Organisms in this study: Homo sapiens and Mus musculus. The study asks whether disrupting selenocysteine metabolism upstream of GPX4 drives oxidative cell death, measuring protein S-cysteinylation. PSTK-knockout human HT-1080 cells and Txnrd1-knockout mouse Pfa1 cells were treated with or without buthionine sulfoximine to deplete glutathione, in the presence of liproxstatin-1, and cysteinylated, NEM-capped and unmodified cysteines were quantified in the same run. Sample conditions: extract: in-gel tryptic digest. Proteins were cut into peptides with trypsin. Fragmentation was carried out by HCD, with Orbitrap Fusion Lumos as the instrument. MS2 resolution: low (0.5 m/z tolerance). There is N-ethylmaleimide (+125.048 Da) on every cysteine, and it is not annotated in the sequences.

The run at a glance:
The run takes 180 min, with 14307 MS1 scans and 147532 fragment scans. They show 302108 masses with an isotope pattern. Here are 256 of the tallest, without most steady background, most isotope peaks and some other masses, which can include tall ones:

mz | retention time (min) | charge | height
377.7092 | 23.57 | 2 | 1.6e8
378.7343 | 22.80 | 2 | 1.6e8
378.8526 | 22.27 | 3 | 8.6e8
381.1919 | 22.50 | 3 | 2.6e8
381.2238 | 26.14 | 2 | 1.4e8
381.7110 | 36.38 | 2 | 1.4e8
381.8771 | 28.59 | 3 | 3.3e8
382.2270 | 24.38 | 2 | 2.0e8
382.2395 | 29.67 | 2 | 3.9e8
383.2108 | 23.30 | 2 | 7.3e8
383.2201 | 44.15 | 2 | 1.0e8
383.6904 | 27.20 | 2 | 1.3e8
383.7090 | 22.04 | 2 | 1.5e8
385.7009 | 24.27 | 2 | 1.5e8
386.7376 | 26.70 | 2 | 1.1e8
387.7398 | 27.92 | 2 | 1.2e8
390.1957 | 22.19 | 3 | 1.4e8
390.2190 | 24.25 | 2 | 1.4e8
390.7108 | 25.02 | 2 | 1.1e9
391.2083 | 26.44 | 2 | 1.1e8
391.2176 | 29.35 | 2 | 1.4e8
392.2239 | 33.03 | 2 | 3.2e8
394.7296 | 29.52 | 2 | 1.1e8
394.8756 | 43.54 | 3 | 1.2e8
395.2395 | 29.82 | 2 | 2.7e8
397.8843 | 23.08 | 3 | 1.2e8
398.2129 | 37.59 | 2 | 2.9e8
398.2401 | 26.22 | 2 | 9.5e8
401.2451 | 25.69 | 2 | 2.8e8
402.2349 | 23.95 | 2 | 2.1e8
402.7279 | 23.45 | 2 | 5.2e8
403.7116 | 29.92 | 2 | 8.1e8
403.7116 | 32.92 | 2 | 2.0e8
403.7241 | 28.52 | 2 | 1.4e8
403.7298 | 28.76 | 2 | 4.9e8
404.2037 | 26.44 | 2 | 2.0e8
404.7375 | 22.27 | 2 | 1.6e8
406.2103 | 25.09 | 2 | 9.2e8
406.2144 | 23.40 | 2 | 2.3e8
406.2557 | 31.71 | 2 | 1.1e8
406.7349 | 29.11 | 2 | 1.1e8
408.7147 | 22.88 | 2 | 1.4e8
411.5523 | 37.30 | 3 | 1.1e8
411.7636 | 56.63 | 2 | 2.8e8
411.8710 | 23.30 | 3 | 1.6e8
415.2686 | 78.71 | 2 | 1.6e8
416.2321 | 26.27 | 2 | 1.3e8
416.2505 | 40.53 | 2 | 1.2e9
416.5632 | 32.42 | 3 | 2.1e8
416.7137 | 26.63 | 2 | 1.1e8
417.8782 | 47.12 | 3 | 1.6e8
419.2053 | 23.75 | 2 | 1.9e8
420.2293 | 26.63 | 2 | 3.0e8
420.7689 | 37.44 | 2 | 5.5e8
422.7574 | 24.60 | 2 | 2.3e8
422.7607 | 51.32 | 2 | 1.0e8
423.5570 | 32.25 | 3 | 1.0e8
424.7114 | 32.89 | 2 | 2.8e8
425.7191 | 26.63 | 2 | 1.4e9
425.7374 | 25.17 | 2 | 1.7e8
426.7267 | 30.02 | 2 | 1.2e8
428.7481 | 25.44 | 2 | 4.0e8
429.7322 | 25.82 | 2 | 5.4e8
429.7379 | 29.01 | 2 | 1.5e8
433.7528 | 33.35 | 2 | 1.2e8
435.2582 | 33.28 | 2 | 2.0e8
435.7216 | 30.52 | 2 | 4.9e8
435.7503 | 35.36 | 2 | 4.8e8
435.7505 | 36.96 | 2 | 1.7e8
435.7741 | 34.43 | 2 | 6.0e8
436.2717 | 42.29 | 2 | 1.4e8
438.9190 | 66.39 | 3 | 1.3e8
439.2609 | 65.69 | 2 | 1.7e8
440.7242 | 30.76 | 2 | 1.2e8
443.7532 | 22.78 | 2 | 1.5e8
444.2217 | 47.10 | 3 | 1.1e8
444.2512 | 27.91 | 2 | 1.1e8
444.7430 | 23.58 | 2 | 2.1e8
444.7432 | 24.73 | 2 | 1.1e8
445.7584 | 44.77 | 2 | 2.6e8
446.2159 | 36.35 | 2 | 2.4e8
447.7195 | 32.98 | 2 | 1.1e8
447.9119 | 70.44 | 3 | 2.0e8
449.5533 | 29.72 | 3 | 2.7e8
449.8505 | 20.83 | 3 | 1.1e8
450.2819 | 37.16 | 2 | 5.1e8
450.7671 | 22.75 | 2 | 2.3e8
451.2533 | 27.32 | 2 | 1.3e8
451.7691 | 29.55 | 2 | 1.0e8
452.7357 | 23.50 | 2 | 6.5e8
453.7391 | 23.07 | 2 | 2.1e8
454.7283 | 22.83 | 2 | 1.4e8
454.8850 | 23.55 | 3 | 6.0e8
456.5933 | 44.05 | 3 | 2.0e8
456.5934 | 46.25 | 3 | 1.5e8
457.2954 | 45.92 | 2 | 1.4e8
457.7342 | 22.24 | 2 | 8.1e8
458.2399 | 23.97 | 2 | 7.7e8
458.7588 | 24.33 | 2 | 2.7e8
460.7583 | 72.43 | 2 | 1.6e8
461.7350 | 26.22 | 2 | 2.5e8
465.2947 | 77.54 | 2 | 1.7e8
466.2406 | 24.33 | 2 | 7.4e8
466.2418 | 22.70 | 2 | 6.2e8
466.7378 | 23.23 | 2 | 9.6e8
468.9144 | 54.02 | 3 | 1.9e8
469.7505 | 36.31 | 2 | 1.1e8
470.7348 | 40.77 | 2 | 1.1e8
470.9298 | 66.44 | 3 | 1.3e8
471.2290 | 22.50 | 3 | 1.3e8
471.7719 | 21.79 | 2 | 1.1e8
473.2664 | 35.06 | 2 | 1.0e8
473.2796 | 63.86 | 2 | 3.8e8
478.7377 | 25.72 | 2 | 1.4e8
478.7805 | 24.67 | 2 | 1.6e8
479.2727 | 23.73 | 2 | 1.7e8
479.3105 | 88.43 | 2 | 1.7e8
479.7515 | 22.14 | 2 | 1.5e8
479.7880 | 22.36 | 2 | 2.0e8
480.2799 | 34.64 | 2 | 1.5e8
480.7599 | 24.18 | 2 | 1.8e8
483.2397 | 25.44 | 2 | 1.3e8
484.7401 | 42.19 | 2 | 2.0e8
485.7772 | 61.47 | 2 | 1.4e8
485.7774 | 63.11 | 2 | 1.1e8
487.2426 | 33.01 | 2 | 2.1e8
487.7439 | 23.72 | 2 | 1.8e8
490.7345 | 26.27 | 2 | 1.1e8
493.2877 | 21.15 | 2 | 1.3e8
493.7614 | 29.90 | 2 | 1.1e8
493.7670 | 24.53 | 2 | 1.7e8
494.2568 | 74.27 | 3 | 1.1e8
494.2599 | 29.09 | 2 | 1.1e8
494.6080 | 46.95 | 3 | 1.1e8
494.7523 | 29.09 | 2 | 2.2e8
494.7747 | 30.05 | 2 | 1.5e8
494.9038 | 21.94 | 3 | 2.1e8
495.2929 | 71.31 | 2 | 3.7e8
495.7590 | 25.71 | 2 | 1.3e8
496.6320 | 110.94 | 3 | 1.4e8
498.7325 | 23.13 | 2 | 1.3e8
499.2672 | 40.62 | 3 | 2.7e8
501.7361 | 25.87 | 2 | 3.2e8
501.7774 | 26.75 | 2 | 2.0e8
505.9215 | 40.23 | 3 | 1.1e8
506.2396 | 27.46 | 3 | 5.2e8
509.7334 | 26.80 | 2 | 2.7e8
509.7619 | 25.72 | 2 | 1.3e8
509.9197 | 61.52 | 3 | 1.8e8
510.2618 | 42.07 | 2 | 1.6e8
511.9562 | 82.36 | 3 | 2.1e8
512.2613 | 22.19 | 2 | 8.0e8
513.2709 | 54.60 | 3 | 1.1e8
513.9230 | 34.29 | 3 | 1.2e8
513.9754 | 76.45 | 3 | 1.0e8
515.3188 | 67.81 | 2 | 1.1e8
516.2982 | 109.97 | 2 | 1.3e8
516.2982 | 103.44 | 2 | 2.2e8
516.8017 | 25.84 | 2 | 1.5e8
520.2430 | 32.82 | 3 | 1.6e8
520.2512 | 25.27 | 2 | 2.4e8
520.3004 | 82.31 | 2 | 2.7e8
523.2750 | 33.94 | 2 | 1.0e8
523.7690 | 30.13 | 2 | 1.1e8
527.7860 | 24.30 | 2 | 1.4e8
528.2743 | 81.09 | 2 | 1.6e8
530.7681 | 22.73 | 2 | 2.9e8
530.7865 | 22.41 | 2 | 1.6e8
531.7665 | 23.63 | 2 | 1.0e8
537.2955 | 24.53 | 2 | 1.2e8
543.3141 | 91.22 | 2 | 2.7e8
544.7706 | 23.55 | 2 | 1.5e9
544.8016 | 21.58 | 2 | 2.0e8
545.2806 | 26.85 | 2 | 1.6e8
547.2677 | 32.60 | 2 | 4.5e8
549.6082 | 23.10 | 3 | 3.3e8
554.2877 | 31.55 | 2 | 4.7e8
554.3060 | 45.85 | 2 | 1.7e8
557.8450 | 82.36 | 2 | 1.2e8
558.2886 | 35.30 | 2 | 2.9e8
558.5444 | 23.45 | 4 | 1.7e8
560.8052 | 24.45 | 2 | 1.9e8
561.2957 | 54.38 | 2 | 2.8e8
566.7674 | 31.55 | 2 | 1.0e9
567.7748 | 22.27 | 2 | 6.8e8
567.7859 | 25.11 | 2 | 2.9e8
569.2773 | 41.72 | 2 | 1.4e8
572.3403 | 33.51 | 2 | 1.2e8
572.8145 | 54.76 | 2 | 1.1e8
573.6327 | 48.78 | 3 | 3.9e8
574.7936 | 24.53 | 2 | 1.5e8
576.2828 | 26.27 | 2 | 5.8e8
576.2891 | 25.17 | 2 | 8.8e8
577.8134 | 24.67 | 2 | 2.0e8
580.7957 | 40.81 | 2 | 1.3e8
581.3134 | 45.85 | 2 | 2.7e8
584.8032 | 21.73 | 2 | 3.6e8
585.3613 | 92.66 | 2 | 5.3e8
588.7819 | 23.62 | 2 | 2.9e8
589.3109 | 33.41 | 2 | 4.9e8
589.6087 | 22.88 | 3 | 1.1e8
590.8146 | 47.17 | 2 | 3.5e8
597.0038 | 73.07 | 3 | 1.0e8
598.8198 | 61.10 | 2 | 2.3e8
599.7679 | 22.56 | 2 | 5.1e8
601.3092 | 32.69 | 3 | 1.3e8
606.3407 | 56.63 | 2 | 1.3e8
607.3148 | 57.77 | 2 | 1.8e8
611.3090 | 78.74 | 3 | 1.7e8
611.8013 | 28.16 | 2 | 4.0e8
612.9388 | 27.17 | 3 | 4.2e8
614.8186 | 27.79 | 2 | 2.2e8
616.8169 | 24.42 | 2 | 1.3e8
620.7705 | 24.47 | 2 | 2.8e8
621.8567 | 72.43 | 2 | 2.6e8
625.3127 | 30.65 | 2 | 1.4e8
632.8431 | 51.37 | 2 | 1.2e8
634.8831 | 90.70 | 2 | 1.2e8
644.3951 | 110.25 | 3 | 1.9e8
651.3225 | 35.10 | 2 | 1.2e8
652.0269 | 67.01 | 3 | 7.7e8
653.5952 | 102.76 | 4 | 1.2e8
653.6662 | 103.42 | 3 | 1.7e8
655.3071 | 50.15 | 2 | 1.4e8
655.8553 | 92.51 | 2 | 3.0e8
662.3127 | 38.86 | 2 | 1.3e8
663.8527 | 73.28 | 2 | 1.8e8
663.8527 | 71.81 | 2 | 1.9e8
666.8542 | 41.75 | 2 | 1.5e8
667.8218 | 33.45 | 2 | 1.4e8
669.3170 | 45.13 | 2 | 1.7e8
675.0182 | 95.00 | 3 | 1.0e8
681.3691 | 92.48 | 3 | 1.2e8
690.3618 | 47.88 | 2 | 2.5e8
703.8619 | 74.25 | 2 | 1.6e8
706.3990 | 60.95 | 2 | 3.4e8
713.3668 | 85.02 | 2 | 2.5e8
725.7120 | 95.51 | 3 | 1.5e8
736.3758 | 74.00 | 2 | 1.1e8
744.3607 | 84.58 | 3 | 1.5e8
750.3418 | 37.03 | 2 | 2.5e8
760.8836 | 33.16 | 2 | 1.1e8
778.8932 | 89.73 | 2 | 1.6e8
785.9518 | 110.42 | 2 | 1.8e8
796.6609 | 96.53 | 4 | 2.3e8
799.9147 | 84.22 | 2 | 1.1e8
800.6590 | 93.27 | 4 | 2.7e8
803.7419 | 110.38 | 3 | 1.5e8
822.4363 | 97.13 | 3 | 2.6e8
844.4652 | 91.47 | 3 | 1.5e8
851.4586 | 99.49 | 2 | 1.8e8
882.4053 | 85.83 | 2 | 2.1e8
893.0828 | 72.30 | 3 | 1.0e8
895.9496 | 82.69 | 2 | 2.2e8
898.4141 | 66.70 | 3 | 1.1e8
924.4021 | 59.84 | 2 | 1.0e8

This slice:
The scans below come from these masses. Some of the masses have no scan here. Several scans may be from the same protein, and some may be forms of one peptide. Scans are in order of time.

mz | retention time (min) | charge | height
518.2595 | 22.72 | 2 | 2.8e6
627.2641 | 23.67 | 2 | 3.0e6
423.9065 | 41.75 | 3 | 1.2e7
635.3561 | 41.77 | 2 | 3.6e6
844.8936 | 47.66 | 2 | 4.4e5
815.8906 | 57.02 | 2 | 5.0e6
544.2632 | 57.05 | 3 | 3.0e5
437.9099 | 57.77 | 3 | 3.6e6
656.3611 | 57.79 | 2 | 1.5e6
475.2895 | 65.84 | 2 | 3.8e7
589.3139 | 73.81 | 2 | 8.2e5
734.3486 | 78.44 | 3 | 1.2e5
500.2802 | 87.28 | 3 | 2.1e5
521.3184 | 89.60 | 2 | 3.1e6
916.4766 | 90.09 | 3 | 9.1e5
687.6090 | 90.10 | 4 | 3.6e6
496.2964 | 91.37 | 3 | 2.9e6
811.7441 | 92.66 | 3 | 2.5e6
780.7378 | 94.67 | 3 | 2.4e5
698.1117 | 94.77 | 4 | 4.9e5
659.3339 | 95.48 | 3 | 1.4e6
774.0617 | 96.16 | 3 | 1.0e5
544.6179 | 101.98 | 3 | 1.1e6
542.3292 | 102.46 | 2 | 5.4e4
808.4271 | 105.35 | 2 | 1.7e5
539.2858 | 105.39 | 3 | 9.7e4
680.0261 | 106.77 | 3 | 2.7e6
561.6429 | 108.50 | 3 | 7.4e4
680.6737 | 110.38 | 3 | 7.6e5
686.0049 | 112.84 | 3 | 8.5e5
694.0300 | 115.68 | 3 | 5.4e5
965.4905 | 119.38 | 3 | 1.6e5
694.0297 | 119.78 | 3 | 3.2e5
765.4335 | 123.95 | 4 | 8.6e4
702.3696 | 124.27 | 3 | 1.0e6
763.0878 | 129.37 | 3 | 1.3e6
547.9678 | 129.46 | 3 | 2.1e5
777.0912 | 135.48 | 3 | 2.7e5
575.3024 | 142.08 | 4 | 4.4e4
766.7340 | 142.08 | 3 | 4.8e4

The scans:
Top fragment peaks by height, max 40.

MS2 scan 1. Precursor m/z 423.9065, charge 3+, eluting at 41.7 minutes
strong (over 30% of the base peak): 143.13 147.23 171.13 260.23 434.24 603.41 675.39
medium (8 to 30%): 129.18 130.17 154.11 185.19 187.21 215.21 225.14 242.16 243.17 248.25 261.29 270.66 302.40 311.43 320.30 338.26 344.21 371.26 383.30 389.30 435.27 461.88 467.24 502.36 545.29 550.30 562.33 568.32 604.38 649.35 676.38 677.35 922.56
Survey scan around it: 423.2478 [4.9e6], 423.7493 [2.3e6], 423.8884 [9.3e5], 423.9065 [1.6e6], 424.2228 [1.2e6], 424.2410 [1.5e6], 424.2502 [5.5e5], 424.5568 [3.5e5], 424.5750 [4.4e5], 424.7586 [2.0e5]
Suggested sequence: LSHETVTIELK
Confidence in the match: very strong
Also possible: none found
Fragment assignments: 147.23 y1 | 260.23 y2 | 603.41 y5 | 371.26 y3-H2O | 129.18 y1-H2O | 568.32 b5 | 320.30 b3-H2O | 502.36 y4 | 389.30 y3 | 550.30 b5-H2O | 562.33 b10 2+ | 467.24 b4 | 649.35 b6-H2O | 338.26 b3 | 604.38 y5 isotope | 302.40 y5 2+

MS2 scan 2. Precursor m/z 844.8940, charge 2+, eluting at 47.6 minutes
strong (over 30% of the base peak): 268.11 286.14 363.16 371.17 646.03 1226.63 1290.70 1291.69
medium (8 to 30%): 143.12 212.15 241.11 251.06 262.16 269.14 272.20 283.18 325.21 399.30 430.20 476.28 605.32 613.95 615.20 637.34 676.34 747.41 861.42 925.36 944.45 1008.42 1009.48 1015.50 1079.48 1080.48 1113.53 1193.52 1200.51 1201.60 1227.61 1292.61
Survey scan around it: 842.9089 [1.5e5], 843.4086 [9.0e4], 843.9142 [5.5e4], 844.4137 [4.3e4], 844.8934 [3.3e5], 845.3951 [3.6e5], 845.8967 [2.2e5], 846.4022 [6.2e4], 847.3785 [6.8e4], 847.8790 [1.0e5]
Suggested sequence: [+42.0106]-QDLPNAM[+15.9949]NAAEITDK
Confidence in the match: moderate
Also possible: none found
Fragment assignments: 646.03 y12 2+ | 286.14 b2 | 1290.70 y12 | 1291.69 y12 isotope | 363.16 y3 | 371.17 a3 | 268.11 b2-H2O | 399.30 b3 | 1193.52 y11 | 747.41 y7 | 861.42 y8 | 1079.48 y10 | 605.32 y5 | 262.16 y2 | 476.28 y4 | 1080.48 y10 isotope | 925.36 b8-NH3 | 676.34 y6 | 1008.42 y9 | 143.12 a1

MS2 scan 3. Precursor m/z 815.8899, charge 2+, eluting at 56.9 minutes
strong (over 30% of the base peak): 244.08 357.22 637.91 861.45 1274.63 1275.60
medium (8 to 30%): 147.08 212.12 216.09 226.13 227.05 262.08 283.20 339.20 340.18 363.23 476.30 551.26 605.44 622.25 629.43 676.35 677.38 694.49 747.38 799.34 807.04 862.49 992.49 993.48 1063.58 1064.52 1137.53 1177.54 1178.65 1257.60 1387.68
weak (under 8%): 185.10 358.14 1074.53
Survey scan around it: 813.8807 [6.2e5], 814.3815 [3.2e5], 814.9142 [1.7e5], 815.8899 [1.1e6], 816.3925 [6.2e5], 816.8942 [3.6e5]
Suggested sequence: QDLPNAMNAAEITDK
Confidence in the match: very strong
Also possible: none found
Fragment assignments: 1274.63 y12 | 244.08 b2 | 1275.60 y12 isotope | 637.91 y12 2+ | 357.22 b3 | 861.45 y8 | 807.04 precursor-H2O 2+ | 992.49 y9 | 363.23 y3 | 1063.58 y10 | 339.20 b3-H2O | 226.13 b2-H2O | 676.35 y6 | 1177.54 y11 | 622.25 b6-NH3 | 476.30 y4 | 262.08 y2 | 747.38 y7 | 862.49 y8 isotope | 1257.60 y12-NH3 | 605.44 y5 | 694.49 y13 2+ | 1064.52 y10 isotope | 677.38 y6 isotope | 216.09 a2 | 147.08 y1 | 1178.65 y11 isotope | 993.48 y9 isotope | 1387.68 y13 | 551.26 b5-NH3 | 1137.53 b11-H2O | 358.14 b3 isotope

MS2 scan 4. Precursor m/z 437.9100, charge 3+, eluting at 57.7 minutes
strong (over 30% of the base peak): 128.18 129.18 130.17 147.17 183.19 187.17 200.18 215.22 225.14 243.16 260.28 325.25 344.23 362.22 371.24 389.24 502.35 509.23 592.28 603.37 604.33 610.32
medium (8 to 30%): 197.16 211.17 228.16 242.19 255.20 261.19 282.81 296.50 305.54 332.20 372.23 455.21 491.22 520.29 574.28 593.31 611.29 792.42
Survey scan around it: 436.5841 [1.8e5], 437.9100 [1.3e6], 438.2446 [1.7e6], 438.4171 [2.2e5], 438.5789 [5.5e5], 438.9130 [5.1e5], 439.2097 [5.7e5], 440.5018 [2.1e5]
Against scan 1, the neutral mass is about 42.01 Da heavier. Recurring here: that scan's y1, y2, y3, y4 and y5. Shifted by that mass: that scan's b4 to 509.23, b5 to 610.32.
Suggested sequence: [+42.0106]-LSHETVTIELK
Confidence in the match: strong
Also possible: none found
Fragment assignments: 128.18 a1 | 260.28 y2 | 603.37 y5 | 147.17 y1 | 215.22 a2 | 225.14 b2-H2O | 610.32 b5 | 502.35 y4 | 389.24 y3 | 509.23 b4 | 604.33 y5 isotope | 243.16 b2 | 362.22 b3-H2O | 305.54 b5 2+ | 255.20 b4 2+ | 574.28 b10-H2O 2+ | 491.22 b4-H2O | 242.19 y2-H2O | 611.29 b5 isotope | 792.42 b7-H2O

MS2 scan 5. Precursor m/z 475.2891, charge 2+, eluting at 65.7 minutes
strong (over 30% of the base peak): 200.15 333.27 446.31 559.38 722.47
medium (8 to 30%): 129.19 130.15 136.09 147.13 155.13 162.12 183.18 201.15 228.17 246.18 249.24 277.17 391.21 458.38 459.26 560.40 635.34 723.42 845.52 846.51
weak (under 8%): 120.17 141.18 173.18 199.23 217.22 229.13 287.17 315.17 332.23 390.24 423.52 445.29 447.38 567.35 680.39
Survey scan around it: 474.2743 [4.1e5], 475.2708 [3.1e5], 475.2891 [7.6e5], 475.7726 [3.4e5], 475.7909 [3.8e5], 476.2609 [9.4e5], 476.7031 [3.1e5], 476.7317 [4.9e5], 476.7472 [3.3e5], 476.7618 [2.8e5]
Suggested sequence: NLYIISVK
Confidence in the match: very strong
Also possible: none found
Fragment assignments: 200.15 a2 | 722.47 y6 | 333.27 y3 | 559.38 y5 | 446.31 y4 | 723.42 y6 isotope | 136.09 immonium Y | 147.13 y1 | 228.17 b2 | 129.19 y1-H2O | 560.40 y5 isotope | 391.21 b3 | 246.18 y2 | 447.38 y4 isotope | 315.17 y3-H2O

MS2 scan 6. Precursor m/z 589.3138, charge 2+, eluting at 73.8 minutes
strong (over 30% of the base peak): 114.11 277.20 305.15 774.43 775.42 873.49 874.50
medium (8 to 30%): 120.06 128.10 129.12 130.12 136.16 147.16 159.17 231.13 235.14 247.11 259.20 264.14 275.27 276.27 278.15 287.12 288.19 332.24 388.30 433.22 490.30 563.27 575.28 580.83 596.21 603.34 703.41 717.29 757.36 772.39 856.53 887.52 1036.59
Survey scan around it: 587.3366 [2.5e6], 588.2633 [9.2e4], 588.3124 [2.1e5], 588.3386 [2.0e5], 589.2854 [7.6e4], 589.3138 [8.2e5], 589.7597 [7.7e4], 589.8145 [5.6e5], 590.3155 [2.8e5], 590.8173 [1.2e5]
Suggested sequence: [+42.0106]-VYVGNLGTGAGK
Confidence in the match: moderate
Also possible: none found
Fragment assignments: 277.20 a2 | 774.43 y9 | 873.49 y10 | 305.15 b2 | 114.11 a1 | 775.42 y9 isotope | 874.50 y10 isotope | 136.16 immonium Y | 490.30 y6 | 129.12 y1-H2O | 1036.59 y11 | 717.29 y8 | 147.16 y1 | 275.27 y3 | 575.28 b5 | 433.22 y5 | 287.12 b2-H2O | 332.24 y4 | 603.34 y7 | 757.36 y9-NH3

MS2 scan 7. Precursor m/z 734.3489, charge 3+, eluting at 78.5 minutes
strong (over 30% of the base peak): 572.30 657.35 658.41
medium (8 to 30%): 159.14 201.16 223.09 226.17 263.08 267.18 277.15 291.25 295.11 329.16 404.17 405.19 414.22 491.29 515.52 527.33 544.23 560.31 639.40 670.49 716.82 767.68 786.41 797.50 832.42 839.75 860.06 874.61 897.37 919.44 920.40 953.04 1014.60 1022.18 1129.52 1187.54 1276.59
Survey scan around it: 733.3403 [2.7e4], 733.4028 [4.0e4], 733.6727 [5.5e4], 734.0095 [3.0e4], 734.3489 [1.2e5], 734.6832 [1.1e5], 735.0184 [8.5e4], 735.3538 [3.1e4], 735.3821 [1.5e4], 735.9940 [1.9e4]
Suggested sequence: SAYLHPQQFDCEPGVLGSK
Confidence in the match: very strong
Also possible: none found
Fragment assignments: 657.35 y7 | 572.30 b5 | 658.41 y7 isotope | 1014.60 y9 | 159.14 b2 | 404.17 y4 | 797.50 b7 | 329.16 y7 2+ | 1022.18 y17 2+ | 1129.52 y10 | 560.31 y6 | 291.25 y3 | 1187.54 b10 | 1276.59 y11 | 786.41 y8

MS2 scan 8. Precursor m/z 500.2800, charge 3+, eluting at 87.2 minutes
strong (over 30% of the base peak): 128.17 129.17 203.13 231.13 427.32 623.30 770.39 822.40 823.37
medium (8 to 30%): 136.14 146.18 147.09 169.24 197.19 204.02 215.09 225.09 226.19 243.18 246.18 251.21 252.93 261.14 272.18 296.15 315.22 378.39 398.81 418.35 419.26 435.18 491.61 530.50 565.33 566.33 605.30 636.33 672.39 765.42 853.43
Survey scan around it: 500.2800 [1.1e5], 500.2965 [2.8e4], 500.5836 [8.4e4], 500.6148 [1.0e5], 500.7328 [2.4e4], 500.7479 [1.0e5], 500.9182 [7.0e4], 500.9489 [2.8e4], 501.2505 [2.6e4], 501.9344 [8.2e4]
Suggested sequence: [+42.0106]-ISAILHPSTYLNK
Confidence in the match: strong
Also possible: none found
Fragment assignments: 128.17 a1 | 822.40 y7 | 427.32 b4 | 823.37 y7 isotope | 147.09 y1 | 215.09 a2 | 672.39 y12 2+ | 261.14 y2 | 296.15 b3-H2O | 136.14 immonium Y | 243.18 b2 or y2-H2O | 225.09 b2-H2O

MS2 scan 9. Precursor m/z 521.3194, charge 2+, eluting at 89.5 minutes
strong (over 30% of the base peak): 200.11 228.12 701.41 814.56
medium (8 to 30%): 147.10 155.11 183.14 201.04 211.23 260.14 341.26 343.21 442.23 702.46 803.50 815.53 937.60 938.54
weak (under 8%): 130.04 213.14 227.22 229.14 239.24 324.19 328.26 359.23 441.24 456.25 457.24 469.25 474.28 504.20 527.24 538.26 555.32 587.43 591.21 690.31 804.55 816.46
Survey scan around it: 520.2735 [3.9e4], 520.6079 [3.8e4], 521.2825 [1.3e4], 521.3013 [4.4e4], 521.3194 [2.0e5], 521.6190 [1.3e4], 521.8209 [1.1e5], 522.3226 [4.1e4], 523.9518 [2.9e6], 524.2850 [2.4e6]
Suggested sequence: NLLNLDVIK
Confidence in the match: very strong
Also possible: none found
Fragment assignments: 200.11 a2 | 814.56 y7 | 701.41 y6 | 228.12 b2 | 815.53 y7 isotope | 211.23 b2-NH3 | 702.46 y6 isotope | 147.10 y1 | 260.14 y2 | 341.26 b3 or y3-H2O | 587.43 y5 | 456.25 y4-H2O | 474.28 y4 | 359.23 y3 | 130.04 y1-NH3 | 324.19 b3-NH3

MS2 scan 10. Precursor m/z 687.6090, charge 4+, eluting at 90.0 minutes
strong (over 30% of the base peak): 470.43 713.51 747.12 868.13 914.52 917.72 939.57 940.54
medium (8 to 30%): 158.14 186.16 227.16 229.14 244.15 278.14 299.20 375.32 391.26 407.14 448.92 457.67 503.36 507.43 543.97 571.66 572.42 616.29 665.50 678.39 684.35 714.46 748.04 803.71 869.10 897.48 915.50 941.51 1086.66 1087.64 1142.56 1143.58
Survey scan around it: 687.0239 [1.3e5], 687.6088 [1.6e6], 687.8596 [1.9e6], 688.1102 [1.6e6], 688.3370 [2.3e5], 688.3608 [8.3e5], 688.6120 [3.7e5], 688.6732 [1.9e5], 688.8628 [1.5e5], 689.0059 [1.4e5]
Suggested sequence: NALKQETEVELYNEFPEPIKLDK
Confidence in the match: very strong
Also possible: none found
Fragment assignments: 939.57 y8 | 940.54 y8 isotope | 713.51 y6 | 914.52 b8 | 747.12 y12 2+ | 868.13 y14 2+ | 470.43 y8 2+ | 917.72 y15 2+ | 1086.66 y9 | 158.14 a2 | 803.71 y13 2+ | 665.50 y11 2+ | 186.16 b2 | 543.97 y9 2+ | 244.15 y2-H2O | 278.14 b5 2+ | 714.46 y6 isotope | 915.50 b8 isotope | 1087.64 y9 isotope | 503.36 y4 | 299.20 b3 | 1142.56 b10 | 684.35 b6 | 375.32 y3 | 507.43 b9 2+ | 1143.58 b10 isotope | 897.48 b8-NH3

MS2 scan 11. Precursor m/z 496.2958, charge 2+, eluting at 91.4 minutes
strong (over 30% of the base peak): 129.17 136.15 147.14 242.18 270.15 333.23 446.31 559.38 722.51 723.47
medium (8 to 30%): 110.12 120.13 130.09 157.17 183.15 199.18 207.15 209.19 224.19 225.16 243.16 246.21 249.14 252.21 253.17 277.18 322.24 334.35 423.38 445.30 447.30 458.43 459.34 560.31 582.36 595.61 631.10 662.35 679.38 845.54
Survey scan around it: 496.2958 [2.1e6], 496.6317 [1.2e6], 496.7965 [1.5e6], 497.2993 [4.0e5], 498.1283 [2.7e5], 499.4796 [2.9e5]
Relative to scan 5, this peptide measures about 42.01 Da heavier. Shared peaks include that scan's y1, y2, y3, y4, y5 and y6. Shifted by that mass: that scan's b2 to 270.15.
Suggested sequence: [+42.0106]-NLYIISVK
Confidence in the match: moderate
Also possible: none found
Fragment assignments: 722.51 y6 | 242.18 a2 | 559.38 y5 | 446.31 y4 | 136.15 immonium Y | 333.23 y3 | 723.47 y6 isotope | 147.14 y1 | 129.17 a1 | 270.15 b2 | 560.31 y5 isotope | 252.21 b2-H2O | 246.21 y2 | 845.54 b7 | 447.30 y4 isotope | 157.17 b1

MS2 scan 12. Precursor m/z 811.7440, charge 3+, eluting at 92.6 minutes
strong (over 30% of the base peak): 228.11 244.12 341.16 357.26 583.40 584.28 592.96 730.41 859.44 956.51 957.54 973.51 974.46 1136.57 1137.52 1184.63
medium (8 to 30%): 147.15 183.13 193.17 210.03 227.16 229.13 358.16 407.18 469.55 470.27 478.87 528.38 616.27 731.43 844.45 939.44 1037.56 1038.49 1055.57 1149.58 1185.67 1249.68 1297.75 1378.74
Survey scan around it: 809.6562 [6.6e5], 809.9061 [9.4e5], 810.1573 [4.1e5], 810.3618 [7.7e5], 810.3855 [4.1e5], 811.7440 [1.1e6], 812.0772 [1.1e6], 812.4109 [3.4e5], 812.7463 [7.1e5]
Suggested sequence: unknown

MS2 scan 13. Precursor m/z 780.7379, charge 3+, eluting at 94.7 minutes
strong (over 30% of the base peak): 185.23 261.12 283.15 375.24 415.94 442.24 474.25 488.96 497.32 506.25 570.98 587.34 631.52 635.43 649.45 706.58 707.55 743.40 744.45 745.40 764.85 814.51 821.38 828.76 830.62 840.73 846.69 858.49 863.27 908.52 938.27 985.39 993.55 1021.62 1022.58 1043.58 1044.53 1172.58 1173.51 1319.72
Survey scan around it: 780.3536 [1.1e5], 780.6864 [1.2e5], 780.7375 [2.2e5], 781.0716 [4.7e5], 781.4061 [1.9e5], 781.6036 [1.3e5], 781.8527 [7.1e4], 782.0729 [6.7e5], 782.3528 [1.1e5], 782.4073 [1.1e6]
Suggested sequence: [+42.0106]-RKDGVFLYFEDNAGVIVNNK
Confidence in the match: weak
Also possible: RK[+42.0106]DGVFLYFEDNAGVIVNNK [very weak]
Fragment assignments, assuming the first: 858.49 b7 | 743.40 y7 | 375.24 y3 | 587.34 y5 | 474.25 y4 | 1021.62 b8 | 1022.58 b8 isotope | 442.24 b3 | 814.51 y8 | 261.12 y2 | 1172.58 y11 | 1043.58 y10 | 1319.72 y12 | 1173.51 y11 isotope | 649.45 b10 2+

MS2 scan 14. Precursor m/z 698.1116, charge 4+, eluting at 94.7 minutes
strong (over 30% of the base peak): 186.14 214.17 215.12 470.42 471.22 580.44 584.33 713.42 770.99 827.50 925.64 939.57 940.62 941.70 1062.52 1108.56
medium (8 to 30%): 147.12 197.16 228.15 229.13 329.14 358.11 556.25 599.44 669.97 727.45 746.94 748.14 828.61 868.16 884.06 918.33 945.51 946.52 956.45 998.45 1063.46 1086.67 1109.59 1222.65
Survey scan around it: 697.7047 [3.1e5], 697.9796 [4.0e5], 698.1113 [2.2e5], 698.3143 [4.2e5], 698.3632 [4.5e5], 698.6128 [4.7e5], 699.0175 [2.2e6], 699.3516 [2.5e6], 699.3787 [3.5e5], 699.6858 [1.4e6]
Suggested sequence: [+42.0106]-NALKQETEVELYNEFPEPIKLDK
Confidence in the match: very weak
Also possible: none found
Fragment assignments: 939.57 y8 | 580.44 b5-NH3 | 827.50 b7 | 940.62 y8 isotope | 470.42 y8 2+ | 713.42 y6 | 228.15 b2 | 746.94 y12 2+ | 358.11 y3-NH3 | 1086.67 y9 | 828.61 b7 isotope | 599.44 y5-NH3 | 956.45 b8 | 147.12 y1 | 868.16 y14 2+

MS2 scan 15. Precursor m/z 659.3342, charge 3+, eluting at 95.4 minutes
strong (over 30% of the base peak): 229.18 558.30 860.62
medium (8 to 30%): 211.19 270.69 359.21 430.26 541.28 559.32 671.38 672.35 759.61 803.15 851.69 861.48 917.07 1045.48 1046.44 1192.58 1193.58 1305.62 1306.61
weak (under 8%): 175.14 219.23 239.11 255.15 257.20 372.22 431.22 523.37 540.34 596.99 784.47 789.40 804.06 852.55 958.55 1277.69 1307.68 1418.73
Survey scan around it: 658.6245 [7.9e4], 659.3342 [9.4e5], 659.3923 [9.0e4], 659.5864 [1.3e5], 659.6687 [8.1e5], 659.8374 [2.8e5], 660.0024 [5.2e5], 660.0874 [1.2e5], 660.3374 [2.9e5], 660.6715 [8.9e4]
Suggested sequence: [+42.0106]-TLDSWRDEFLIQASPR
Confidence in the match: strong
Also possible: none found
Fragment assignments: 860.62 y14 2+ | 558.30 y5 | 229.18 a2 | 1192.58 b9 | 671.38 y6 | 803.15 y13 2+ | 1305.62 b10 | 430.26 y4 | 1045.48 b8 | 1193.58 b9 isotope | 1306.61 b10 isotope | 917.07 y15 2+ | 559.32 y5 isotope | 672.35 y6 isotope | 359.21 y3 | 541.28 y5-NH3 | 1046.44 b8 isotope | 851.69 y14-H2O 2+ | 759.61 y12 2+ | 784.47 y7 | 239.11 b2-H2O | 255.15 y2-NH3 | 523.37 b8 2+ | 1418.73 b11 | 540.34 y5-H2O | 596.99 b9 2+ | 175.14 y1 | 257.20 b2 | 372.22 b3

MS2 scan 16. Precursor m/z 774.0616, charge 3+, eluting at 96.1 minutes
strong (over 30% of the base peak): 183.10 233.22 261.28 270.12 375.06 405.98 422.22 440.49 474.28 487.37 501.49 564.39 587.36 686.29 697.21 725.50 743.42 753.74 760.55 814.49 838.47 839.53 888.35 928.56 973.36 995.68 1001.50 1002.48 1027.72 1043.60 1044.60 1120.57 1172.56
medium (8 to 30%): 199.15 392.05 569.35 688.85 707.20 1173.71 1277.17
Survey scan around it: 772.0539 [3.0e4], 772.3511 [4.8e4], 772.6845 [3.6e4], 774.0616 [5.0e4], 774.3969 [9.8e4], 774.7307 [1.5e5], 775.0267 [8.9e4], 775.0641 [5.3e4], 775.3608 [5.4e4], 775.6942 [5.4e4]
Suggested sequence: RKDGVFLYFEDNAGVIVNNK with a sodium ion in place of a proton (+21.982 Da); the site is not settled
Confidence in the match: strong
Also possible: none found
Fragment assignments: 743.42 y7 | 587.36 y5 | 474.28 y4 | 1001.50 b8 | 973.36 b17 2+ | 1043.60 y10 | 814.49 y8 | 261.28 y2 | 838.47 b7 | 422.22 b3 | 928.56 y9 | 1002.48 b8 isotope | 753.74 b12 2+ | 375.06 y3 | 697.21 b11 2+ | 839.53 b7 isotope | 501.49 b8 2+ | 686.29 y6 | 1172.56 y11 | 569.35 y5-H2O

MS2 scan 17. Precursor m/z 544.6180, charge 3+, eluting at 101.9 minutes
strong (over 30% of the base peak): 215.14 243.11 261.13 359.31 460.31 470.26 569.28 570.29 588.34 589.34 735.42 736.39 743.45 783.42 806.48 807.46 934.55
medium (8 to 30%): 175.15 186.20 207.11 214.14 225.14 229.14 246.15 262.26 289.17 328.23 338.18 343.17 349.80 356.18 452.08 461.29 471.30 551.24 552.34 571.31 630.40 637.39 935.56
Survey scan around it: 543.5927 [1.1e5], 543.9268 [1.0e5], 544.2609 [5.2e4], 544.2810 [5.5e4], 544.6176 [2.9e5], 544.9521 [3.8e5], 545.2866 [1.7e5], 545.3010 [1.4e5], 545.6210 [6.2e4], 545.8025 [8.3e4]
Suggested sequence: [+42.0106]-EAINVEQAFQTIAR
Confidence in the match: moderate
Also possible: none found
Fragment assignments: 588.34 y5 | 460.31 y4 | 735.42 y6 | 806.48 y7 | 569.28 b5 | 243.11 b2 | 470.26 b4 | 736.39 y6 isotope | 589.34 y5 isotope | 934.55 y8 | 215.14 a2 | 359.31 y3 | 807.46 y7 isotope | 356.18 b3 | 175.15 y1 | 935.56 y8 isotope | 225.14 b2-H2O | 551.24 b5-H2O | 338.18 b3-H2O | 246.15 y2 | 349.80 b6 2+ | 637.39 b11 2+ | 328.23 a3 | 229.14 y2-NH3 | 461.29 y4 isotope

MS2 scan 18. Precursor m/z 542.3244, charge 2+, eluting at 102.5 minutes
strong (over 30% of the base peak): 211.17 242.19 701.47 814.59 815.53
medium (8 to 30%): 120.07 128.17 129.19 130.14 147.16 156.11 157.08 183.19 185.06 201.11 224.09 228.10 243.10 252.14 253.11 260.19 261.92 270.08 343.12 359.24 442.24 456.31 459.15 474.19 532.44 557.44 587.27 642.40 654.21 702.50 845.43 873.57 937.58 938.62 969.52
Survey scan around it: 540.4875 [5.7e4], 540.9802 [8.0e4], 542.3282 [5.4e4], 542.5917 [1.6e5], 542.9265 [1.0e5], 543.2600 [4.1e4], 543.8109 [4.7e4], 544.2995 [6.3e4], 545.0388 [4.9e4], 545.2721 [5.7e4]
Compared with scan 9, the neutral mass is about 42.01 Da heavier. The peaks in common include that scan's y1, y2, y3, y4, y5, y6 and y7. Moved by the same mass: that scan's b2 to 270.08.
Suggested sequence: [+42.0106]-NLLNLDVIK
Confidence in the match: strong
Also possible: none found
Fragment assignments: 814.59 y7 | 242.19 a2 | 701.47 y6 | 815.53 y7 isotope | 270.08 b2 | 587.27 y5 | 456.31 y4-H2O | 147.16 y1 | 252.14 b2-H2O | 130.14 y1-NH3 | 129.19 y1-H2O or a1 | 260.19 y2 | 157.08 b1 | 937.58 b8 | 474.19 y4 | 359.24 y3

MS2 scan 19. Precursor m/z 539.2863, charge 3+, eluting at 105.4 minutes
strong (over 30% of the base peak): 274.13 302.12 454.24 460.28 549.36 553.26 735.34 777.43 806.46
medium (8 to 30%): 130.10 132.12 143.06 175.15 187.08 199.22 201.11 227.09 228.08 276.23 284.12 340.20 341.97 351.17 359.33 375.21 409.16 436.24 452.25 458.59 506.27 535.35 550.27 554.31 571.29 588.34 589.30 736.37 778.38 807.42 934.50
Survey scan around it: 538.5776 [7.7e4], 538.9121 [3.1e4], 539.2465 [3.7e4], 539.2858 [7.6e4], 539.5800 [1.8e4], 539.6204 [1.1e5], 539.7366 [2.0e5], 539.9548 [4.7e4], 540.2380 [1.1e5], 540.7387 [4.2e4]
Suggested sequence: [+26.0157]-EAINVEQAFQTIAR
Confidence in the match: strong
Also possible: none found
Fragment assignments: 553.26 b5 | 806.46 y7 | 454.24 b4 | 460.28 y4 | 735.34 y6 | 588.34 y5 | 227.09 b2 | 436.24 b4-H2O | 736.37 y6 isotope | 934.50 y8 | 340.20 b3 | 554.31 b5 isotope | 175.15 y1 | 589.30 y5 isotope | 571.29 y5-NH3 | 807.42 y7 isotope | 359.33 y3 | 535.35 b5-H2O

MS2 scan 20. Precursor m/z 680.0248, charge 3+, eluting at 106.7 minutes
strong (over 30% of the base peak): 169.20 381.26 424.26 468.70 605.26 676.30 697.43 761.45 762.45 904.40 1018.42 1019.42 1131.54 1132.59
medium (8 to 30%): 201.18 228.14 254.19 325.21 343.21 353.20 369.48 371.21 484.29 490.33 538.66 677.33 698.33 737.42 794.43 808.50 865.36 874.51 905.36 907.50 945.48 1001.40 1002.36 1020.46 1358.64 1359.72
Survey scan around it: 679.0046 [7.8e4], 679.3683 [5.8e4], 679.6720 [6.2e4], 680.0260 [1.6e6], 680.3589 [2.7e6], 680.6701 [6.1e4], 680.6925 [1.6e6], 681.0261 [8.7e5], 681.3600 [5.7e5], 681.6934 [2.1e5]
Suggested sequence: ISLGLPVGAVINCADNTGAK
Confidence in the match: very strong
Also possible: none found
Fragment assignments: 1018.42 y9 | 1019.42 y9 isotope | 904.40 y8 | 1131.54 y10 | 676.30 y7 | 1132.59 y10 isotope | 605.26 y6 | 371.21 b4 | 808.50 b9 | 490.33 y5 | 343.21 a4 | 1001.40 y9-NH3 | 737.42 b8 | 201.18 b2 | 905.36 y8 isotope | 907.50 b10 | 369.48 b8 2+ | 1002.36 y9-NH3 isotope | 353.20 b4-H2O | 484.29 b5 | 1359.72 y13 isotope | 1358.64 y13

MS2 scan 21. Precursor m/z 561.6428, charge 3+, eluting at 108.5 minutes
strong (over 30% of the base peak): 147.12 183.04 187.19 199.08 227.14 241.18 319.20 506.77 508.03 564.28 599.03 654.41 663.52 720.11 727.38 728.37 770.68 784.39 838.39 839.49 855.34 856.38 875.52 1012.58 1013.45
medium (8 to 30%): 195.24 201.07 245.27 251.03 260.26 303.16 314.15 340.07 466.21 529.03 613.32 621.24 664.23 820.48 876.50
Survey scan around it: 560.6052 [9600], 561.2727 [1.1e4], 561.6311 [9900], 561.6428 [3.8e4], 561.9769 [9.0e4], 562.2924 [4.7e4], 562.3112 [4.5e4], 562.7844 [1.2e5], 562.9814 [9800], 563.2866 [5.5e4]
Suggested sequence: [+42.0106]-TTIEAIHGLMSQVIK
Confidence in the match: strong
Also possible: none found
Fragment assignments: 720.11 y13 2+ | 875.52 y8 | 663.52 y12 2+ | 599.03 y11 2+ or b11 2+ | 227.14 b2-H2O | 770.68 y14 2+ | 506.77 y9 2+ | 1012.58 y9 | 147.12 y1 | 245.27 b2 | 260.26 y2 | 340.07 b3-H2O | 876.50 y8 isotope

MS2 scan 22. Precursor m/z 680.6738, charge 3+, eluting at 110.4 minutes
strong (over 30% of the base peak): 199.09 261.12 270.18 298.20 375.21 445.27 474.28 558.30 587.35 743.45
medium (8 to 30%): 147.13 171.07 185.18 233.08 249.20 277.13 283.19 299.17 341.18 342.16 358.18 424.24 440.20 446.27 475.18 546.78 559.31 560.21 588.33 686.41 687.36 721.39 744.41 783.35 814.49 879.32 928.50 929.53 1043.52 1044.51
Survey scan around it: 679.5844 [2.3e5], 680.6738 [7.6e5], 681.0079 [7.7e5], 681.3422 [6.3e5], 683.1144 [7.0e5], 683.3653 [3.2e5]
Relative to scan 16, this peptide measures about 280.16 Da lighter. The peaks in common include scan 16's y3, y4, y5, y6, y7, y8, y9 and y10. Moved by the same mass: that scan's b7 to 558.30 (b5 here), b8 to 721.39 (b6 here).
Suggested sequence: [+26.0157]-DGVFLYFEDNAGVIVNNK
Confidence in the match: strong
Also possible: none found
Fragment assignments: 199.09 b2 | 298.20 b3 | 445.27 b4 | 558.30 b5 | 587.35 y5 | 743.45 y7 | 270.18 a3 | 474.28 y4 | 375.21 y3 | 261.12 y2 | 744.41 y7 isotope | 446.27 b4 isotope | 171.07 a2 | 814.49 y8 | 721.39 b6 | 588.33 y5 isotope | 559.31 b5 isotope | 358.18 y3-NH3 | 686.41 y6 | 475.18 y4 isotope | 1043.52 y10 | 928.50 y9 | 147.13 y1 | 1044.51 y10 isotope

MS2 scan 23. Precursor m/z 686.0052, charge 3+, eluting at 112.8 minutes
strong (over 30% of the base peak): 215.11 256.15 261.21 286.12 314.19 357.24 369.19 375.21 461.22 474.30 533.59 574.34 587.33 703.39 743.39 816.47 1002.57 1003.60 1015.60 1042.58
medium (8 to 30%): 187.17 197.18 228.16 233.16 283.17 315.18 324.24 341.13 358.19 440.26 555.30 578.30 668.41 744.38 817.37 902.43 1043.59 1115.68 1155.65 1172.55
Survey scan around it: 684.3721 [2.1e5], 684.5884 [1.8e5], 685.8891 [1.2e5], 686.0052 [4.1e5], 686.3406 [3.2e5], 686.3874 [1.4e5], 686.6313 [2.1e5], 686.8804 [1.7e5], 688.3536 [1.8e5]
Against scan 22, the neutral mass is about 15.99 Da heavier. The peaks in common include that scan's y2, y3, y4, y5 and y7. Shifted by that mass: that scan's b2 to 215.11, b3 to 314.19, b4 to 461.22, b5 to 574.34.
Suggested sequence: [+42.0106]-DGVFLYFEDNAGVIVNNK
Confidence in the match: strong
Also possible: none found
Fragment assignments: 314.19 b3 | 587.33 y5 | 743.39 y7 | 286.12 a3 | 215.11 b2 | 261.21 y2 | 474.30 y4 | 461.22 b4 | 375.21 y3 | 574.34 b5 | 357.24 y3-H2O | 744.38 y7 isotope | 187.17 a2 | 668.41 y6-H2O | 1172.55 y11

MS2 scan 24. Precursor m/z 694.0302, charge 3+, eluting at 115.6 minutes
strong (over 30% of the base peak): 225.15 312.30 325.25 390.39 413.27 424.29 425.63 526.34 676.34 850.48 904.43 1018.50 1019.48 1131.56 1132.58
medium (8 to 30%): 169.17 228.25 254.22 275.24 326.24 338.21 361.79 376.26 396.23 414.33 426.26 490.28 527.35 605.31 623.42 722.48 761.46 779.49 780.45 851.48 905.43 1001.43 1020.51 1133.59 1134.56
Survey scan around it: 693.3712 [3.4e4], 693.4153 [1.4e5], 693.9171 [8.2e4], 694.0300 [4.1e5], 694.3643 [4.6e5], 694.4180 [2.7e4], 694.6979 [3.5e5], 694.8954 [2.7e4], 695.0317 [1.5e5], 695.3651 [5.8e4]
Relative to scan 20, the neutral mass is about 42.02 Da heavier. Recurring here: that scan's y5, y6, y7, y8, y9 and y10. Shifted by that mass, divided by the ion's charge: scan 20's b4 to 413.27, b5 to 526.34, b8 to 779.49, b8 2+ to 390.39, b9 to 850.48.
Suggested sequence: [+42.0106]-ISLGLPVGAVINCADNTGAK
Confidence in the match: strong
Also possible: none found
Fragment assignments: 1018.50 y9 | 413.27 b4 | 390.39 b8 2+ | 1019.48 y9 isotope | 526.34 b5 | 1131.56 y10 | 904.43 y8 | 312.30 b6 2+ | 1132.58 y10 isotope | 676.34 y7 | 225.15 b2-H2O | 850.48 b9 | 605.31 y6 | 905.43 y8 isotope | 490.28 y5 | 361.79 b7 2+ | 1001.43 y9-NH3 | 779.49 b8 | 414.33 b4 isotope | 527.35 b5 isotope | 851.48 b9 isotope | 396.23 b4-NH3 | 623.42 b6 | 376.26 y4 | 761.46 b8-H2O | 338.21 b3-H2O | 722.48 b7 | 275.24 y3

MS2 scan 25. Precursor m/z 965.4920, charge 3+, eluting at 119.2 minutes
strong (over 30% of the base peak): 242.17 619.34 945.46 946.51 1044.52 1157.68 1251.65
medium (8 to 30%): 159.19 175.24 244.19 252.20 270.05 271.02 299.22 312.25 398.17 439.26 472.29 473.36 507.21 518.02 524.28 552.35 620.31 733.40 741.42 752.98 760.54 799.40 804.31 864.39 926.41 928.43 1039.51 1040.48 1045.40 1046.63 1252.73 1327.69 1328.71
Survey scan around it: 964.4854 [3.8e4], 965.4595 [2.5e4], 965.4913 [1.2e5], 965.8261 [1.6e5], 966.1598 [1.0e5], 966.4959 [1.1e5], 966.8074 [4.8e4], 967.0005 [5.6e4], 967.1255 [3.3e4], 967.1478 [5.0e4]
Suggested sequence: [+42.0106]-NIQVDEANLLTWQGLIVPDNPPYDK
Confidence in the match: very weak
Also possible: none found
Fragment assignments: 945.46 y8 | 619.34 y5 | 1044.52 y9 | 242.17 a2 | 946.51 y8 isotope | 1157.68 y10 | 398.17 b3 | 1039.51 b9 | 270.05 b2 | 159.19 immonium W | 1040.48 b9 isotope | 733.40 y6 | 1327.69 y12 | 473.36 y8 2+ | 620.31 y5 isotope | 244.19 y2-H2O | 1328.71 y12 isotope | 252.20 b2-H2O | 1045.40 y9 isotope | 741.42 b6 | 926.41 b8 | 928.43 y8-NH3 or y16 2+

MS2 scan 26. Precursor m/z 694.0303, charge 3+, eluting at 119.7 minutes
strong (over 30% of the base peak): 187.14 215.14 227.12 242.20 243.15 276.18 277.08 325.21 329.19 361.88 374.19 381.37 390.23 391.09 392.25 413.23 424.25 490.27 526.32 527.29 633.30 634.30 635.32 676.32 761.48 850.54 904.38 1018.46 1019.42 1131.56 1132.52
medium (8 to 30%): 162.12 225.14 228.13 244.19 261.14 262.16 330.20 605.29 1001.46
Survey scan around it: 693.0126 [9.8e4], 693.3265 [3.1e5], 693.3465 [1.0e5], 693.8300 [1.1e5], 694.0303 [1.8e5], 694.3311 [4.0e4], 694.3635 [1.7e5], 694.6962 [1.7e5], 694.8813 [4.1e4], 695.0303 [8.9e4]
Same precursor as scan 24, but 4 min later. Recurring here: that scan's b5, b9, y5, y6, y7, y8, y9 and y10.
Suggested sequence: [+42.0106]-ISLGLPVGAVINCADNTGAK
Confidence in the match: strong
Also possible: none found
Fragment assignments: 1018.46 y9 | 413.23 b4 | 526.32 b5 | 1019.42 y9 isotope | 243.15 b2 | 1131.56 y10 | 761.48 b8-H2O | 215.14 a2 | 676.32 y7 | 490.27 y5 | 1132.52 y10 isotope | 904.38 y8 | 850.54 b9 | 527.29 b5 isotope | 605.29 y6 | 1001.46 y9-NH3 | 225.14 b2-H2O

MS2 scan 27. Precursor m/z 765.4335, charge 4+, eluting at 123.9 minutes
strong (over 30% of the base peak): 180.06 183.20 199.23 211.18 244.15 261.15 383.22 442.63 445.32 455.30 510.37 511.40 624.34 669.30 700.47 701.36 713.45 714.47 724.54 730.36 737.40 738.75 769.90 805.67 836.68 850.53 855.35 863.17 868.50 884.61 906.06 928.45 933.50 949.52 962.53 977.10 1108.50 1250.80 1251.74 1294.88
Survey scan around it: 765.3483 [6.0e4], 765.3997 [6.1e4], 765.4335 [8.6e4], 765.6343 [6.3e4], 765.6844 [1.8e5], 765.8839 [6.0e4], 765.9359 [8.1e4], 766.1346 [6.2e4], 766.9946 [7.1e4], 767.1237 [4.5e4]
Suggested sequence: VGVTALQQAPAVDVVAIGLM[+15.9949]SGQVIIHNIK picked at isotope +1
Confidence in the match: strong
Also possible: none found
Fragment assignments: 737.40 y6 | 805.67 y15 2+ | 511.40 y4 | 962.53 y18 2+ | 855.35 y16 2+ | 1250.80 b13 | 868.50 b9 | 836.68 y7 | 624.34 y5 | 1251.74 b13 isotope | 1108.50 y10

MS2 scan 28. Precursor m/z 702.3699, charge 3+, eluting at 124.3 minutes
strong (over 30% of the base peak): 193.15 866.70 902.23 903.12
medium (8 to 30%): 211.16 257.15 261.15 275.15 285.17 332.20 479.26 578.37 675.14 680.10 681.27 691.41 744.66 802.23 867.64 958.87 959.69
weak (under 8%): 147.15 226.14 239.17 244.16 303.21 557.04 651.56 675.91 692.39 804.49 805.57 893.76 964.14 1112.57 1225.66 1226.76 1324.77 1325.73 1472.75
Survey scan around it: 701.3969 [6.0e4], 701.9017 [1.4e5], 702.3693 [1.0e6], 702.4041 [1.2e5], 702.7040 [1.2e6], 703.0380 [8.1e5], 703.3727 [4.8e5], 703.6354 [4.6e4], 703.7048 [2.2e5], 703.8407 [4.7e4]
Suggested sequence: [+42.0106]-M[+15.9949]LAEDELRDAVLLVFANK
Confidence in the match: strong
Also possible: none found
Fragment assignments: 902.23 y16 2+ | 866.70 y15 2+ | 958.87 y17 2+ | 285.17 b2-H2O | 479.26 y4 | 261.15 y2 | 578.37 y5 | 802.23 y14 2+ | 691.41 y6 | 332.20 y3 | 275.15 a2 | 680.10 y12 2+ | 744.66 y13 2+ | 303.21 b2 | 804.49 y7 | 147.15 y1 | 244.16 y2-NH3 | 692.39 y6 isotope | 651.56 b11 2+

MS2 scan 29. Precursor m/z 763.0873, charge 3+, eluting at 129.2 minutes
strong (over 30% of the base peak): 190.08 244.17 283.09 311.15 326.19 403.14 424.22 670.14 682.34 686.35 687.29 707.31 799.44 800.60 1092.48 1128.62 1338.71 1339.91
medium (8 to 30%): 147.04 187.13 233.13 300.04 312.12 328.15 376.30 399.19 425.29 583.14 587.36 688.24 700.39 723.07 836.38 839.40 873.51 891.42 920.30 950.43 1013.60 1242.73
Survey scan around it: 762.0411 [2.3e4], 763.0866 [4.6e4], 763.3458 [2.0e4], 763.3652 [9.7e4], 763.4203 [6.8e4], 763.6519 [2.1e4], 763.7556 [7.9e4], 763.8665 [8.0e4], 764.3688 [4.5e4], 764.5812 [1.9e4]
Suggested sequence: YFILPDSLPLDTLLVDVEPK
Confidence in the match: very strong
Also possible: none found
Fragment assignments: 244.17 y2 | 311.15 b2 | 424.22 b3 | 799.44 y7 | 686.35 y6 | 283.09 a2 | 1338.71 y12 | 1128.62 y10 | 687.29 y6 isotope | 670.14 y12 2+ | 1013.60 y9 | 425.29 b3 isotope | 187.13 y3 2+ | 587.36 y5 | 147.04 y1 | 836.38 b7

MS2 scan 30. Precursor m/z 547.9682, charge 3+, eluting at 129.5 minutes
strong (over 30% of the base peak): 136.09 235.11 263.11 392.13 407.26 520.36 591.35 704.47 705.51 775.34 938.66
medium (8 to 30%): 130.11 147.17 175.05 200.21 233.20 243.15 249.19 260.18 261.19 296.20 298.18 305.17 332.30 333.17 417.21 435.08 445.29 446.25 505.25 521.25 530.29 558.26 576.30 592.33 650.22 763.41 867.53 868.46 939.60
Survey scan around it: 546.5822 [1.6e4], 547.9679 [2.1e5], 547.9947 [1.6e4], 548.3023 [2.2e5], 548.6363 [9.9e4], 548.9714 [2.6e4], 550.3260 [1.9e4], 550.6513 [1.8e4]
Suggested sequence: DFELAQAYLALFLK
Confidence in the match: very strong
Also possible: none found
Fragment assignments: 235.11 a2 | 136.09 immonium Y | 591.35 y5 | 704.47 y6 | 392.13 b3 | 520.36 y4 | 407.26 y3 | 775.34 b7 | 938.66 y8 | 263.11 b2 | 867.53 y7 | 505.25 b4 | 260.18 y2 | 592.33 y5 isotope | 868.46 y7 isotope | 939.60 y8 isotope | 576.30 b5 | 147.17 y1 | 558.26 b5-H2O | 521.25 y4 isotope | 296.20 y5 2+ | 130.11 y1-NH3 | 243.15 y2-NH3

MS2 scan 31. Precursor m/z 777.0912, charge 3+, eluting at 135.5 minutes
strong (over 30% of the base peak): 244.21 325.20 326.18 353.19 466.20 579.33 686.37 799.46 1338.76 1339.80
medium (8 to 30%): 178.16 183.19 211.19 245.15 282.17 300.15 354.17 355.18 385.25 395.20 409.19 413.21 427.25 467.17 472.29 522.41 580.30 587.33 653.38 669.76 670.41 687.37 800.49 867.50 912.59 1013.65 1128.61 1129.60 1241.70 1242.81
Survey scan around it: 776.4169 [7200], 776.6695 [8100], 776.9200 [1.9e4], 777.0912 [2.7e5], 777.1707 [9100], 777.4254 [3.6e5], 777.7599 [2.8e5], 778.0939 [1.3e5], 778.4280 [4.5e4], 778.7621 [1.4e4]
Against scan 29, the neutral mass is about 42.01 Da heavier. The peaks in common include scan 29's y2, y5, y6, y7, y9, y10, y12 and y12 2+. Shifted by that mass: that scan's b2 to 353.19, b3 to 466.20.
Suggested sequence: [+42.0106]-YFILPDSLPLDTLLVDVEPK
Confidence in the match: strong
Also possible: none found
Fragment assignments: 353.19 b2 | 466.20 b3 | 799.46 y7 | 244.21 y2 | 579.33 b4 | 1338.76 y12 | 1339.80 y12 isotope | 325.20 a2 | 686.37 y6 | 1128.61 y10 | 467.17 b3 isotope | 800.49 y7 isotope | 1129.60 y10 isotope | 912.59 y8 | 354.17 b2 isotope | 587.33 y5 | 669.76 y12 2+ | 1013.65 y9 | 472.29 y4 | 580.30 b4 isotope | 1241.70 y11 | 687.37 y6 isotope

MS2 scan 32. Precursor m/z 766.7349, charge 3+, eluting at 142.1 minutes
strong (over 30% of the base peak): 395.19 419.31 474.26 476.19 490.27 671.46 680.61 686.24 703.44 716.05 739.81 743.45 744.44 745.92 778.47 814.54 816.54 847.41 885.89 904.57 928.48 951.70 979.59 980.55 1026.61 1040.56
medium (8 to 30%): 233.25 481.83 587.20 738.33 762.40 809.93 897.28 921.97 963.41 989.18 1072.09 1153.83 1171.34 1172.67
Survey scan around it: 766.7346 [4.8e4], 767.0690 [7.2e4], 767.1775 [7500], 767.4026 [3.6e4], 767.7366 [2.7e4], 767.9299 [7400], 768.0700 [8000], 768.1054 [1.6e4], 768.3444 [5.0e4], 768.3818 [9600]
Relative to scan 16, this peptide measures about 21.98 Da lighter. Shared peaks include scan 16's y4, y7, y8, y9 and y11. Moved by the same mass, divided by the ion's charge: scan 16's b7 to 816.54, b8 to 979.59, b8 2+ to 490.27.
Suggested sequence: RKDGVFLYFEDNAGVIVNNK
Confidence in the match: very strong
Also possible: none found
Fragment assignments: 743.45 y7 | 703.44 b6 | 979.59 b8 | 474.26 y4 | 744.44 y7 isotope | 980.55 b8 isotope | 814.54 y8 | 816.54 b7 | 490.27 b8 2+ | 778.47 b13 2+ | 928.48 y9 | 419.31 b10 3+ | 587.20 y11 2+ or y5 | 1172.67 y11 | 921.97 y16 2+

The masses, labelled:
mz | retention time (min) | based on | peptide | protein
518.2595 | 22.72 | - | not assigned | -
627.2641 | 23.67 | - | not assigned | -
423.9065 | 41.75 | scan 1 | LSHETVTIELK | SNRPD1
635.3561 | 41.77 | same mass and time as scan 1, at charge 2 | LSHETVTIELK | SNRPD1
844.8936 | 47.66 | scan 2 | [+42.0106]-QDLPNAM[+15.9949]NAAEITDK (uncertain) | ARF1 (or a close relative), if the peptide is right
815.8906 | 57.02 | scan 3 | QDLPNAMNAAEITDK | ARF1 (or a close relative)
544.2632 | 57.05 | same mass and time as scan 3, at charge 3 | QDLPNAMNAAEITDK | ARF1 (or a close relative)
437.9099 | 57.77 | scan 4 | [+42.0106]-LSHETVTIELK | SNRPD1
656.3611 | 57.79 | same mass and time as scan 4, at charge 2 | [+42.0106]-LSHETVTIELK | SNRPD1
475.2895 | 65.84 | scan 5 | NLYIISVK | RPL23
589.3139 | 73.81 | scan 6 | [+42.0106]-VYVGNLGTGAGK (uncertain) | SRSF7, if the peptide is right
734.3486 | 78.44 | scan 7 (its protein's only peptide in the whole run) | SAYLHPQQFDCEPGVLGSK | TRIM26 (rests on one peptide)
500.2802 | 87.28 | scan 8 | [+42.0106]-ISAILHPSTYLNK | WDR36
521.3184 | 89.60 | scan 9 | NLLNLDVIK | WDR36
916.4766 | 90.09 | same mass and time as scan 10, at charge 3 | NALKQETEVELYNEFPEPIKLDK | RAB7A
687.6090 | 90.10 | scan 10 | NALKQETEVELYNEFPEPIKLDK | RAB7A
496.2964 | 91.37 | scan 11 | [+42.0106]-NLYIISVK (uncertain) | RPL23, if the peptide is right
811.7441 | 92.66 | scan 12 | not assigned | -
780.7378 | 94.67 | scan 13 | [+42.0106]-RKDGVFLYFEDNAGVIVNNK (only a guess) | RPL23, if the peptide is right
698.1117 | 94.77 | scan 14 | [+42.0106]-NALKQETEVELYNEFPEPIKLDK (only a guess) | RAB7A, if the peptide is right
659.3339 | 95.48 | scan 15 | [+42.0106]-TLDSWRDEFLIQASPR | RAB7A
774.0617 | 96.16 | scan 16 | RKDGVFLYFEDNAGVIVNNK + a sodium ion in place of a proton (+21.982 Da) (site open) | RPL23
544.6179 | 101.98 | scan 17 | [+42.0106]-EAINVEQAFQTIAR (uncertain) | RAB7A, if the peptide is right
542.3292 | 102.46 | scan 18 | [+42.0106]-NLLNLDVIK | WDR36
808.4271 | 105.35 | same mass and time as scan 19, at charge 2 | [+26.0157]-EAINVEQAFQTIAR | RAB7A
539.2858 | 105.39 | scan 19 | [+26.0157]-EAINVEQAFQTIAR | RAB7A
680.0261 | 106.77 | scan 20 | ISLGLPVGAVINCADNTGAK | RPL23
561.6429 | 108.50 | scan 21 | [+42.0106]-TTIEAIHGLMSQVIK | COPS5
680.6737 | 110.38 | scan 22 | [+26.0157]-DGVFLYFEDNAGVIVNNK | RPL23
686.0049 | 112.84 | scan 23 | [+42.0106]-DGVFLYFEDNAGVIVNNK | RPL23
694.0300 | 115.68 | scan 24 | [+42.0106]-ISLGLPVGAVINCADNTGAK | RPL23
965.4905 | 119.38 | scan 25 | [+42.0106]-NIQVDEANLLTWQGLIVPDNPPYDK (only a guess) | UBE2L3, if the peptide is right
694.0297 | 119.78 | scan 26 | [+42.0106]-ISLGLPVGAVINCADNTGAK | RPL23
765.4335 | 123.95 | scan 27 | VGVTALQQAPAVDVVAIGLM[+15.9949]SGQVIIHNIK picked at isotope +1 | WDR36
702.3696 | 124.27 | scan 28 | [+42.0106]-M[+15.9949]LAEDELRDAVLLVFANK | ARF1 (or a close relative)
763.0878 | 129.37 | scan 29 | YFILPDSLPLDTLLVDVEPK | SNRPD1
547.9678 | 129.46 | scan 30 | DFELAQAYLALFLK | WDR36
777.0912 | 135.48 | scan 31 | [+42.0106]-YFILPDSLPLDTLLVDVEPK | SNRPD1
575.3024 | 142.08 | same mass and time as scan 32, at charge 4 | RKDGVFLYFEDNAGVIVNNK | RPL23
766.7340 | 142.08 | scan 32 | RKDGVFLYFEDNAGVIVNNK | RPL23

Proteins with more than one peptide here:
- Scans 1, 4, 29 and 31: 2 peptides of Small nuclear ribonucleoprotein Sm D1 (SNRPD1, P62314, Homo sapiens). These scans cover residues 10-20 and 67-86 of its 119 residues.
- Scans 3 and 28: 2 peptides of ADP-ribosylation factor 1 (ARF1, P84077, Homo sapiens). These scans cover residues 110-142 of its 181 residues. Each could also come from a close relative. Scan 2 may belong here too.
- Scans 5, 16, 20, 22, 23, 24, 26 and 32: 4 peptides of Large ribosomal subunit protein uL14 (RPL23, P62829, Homo sapiens). These scans cover residues 16-43 and 90-109 of its 140 residues. Scans 11 and 13 may belong here too.
- Scans 8, 9, 18, 27 and 30: 4 peptides of WD repeat-containing protein 36 (WDR36, Q8NI36, Homo sapiens). These scans cover residues 151-163, 192-221, 708-716 and 833-846 of its 895 residues.
- Scans 10, 15 and 19: 3 peptides of Ras-related protein Rab-7a (RAB7A, P51149, Homo sapiens). These scans cover residues 98-113 and 158-194 of its 207 residues. Scans 14 and 17 may belong here too.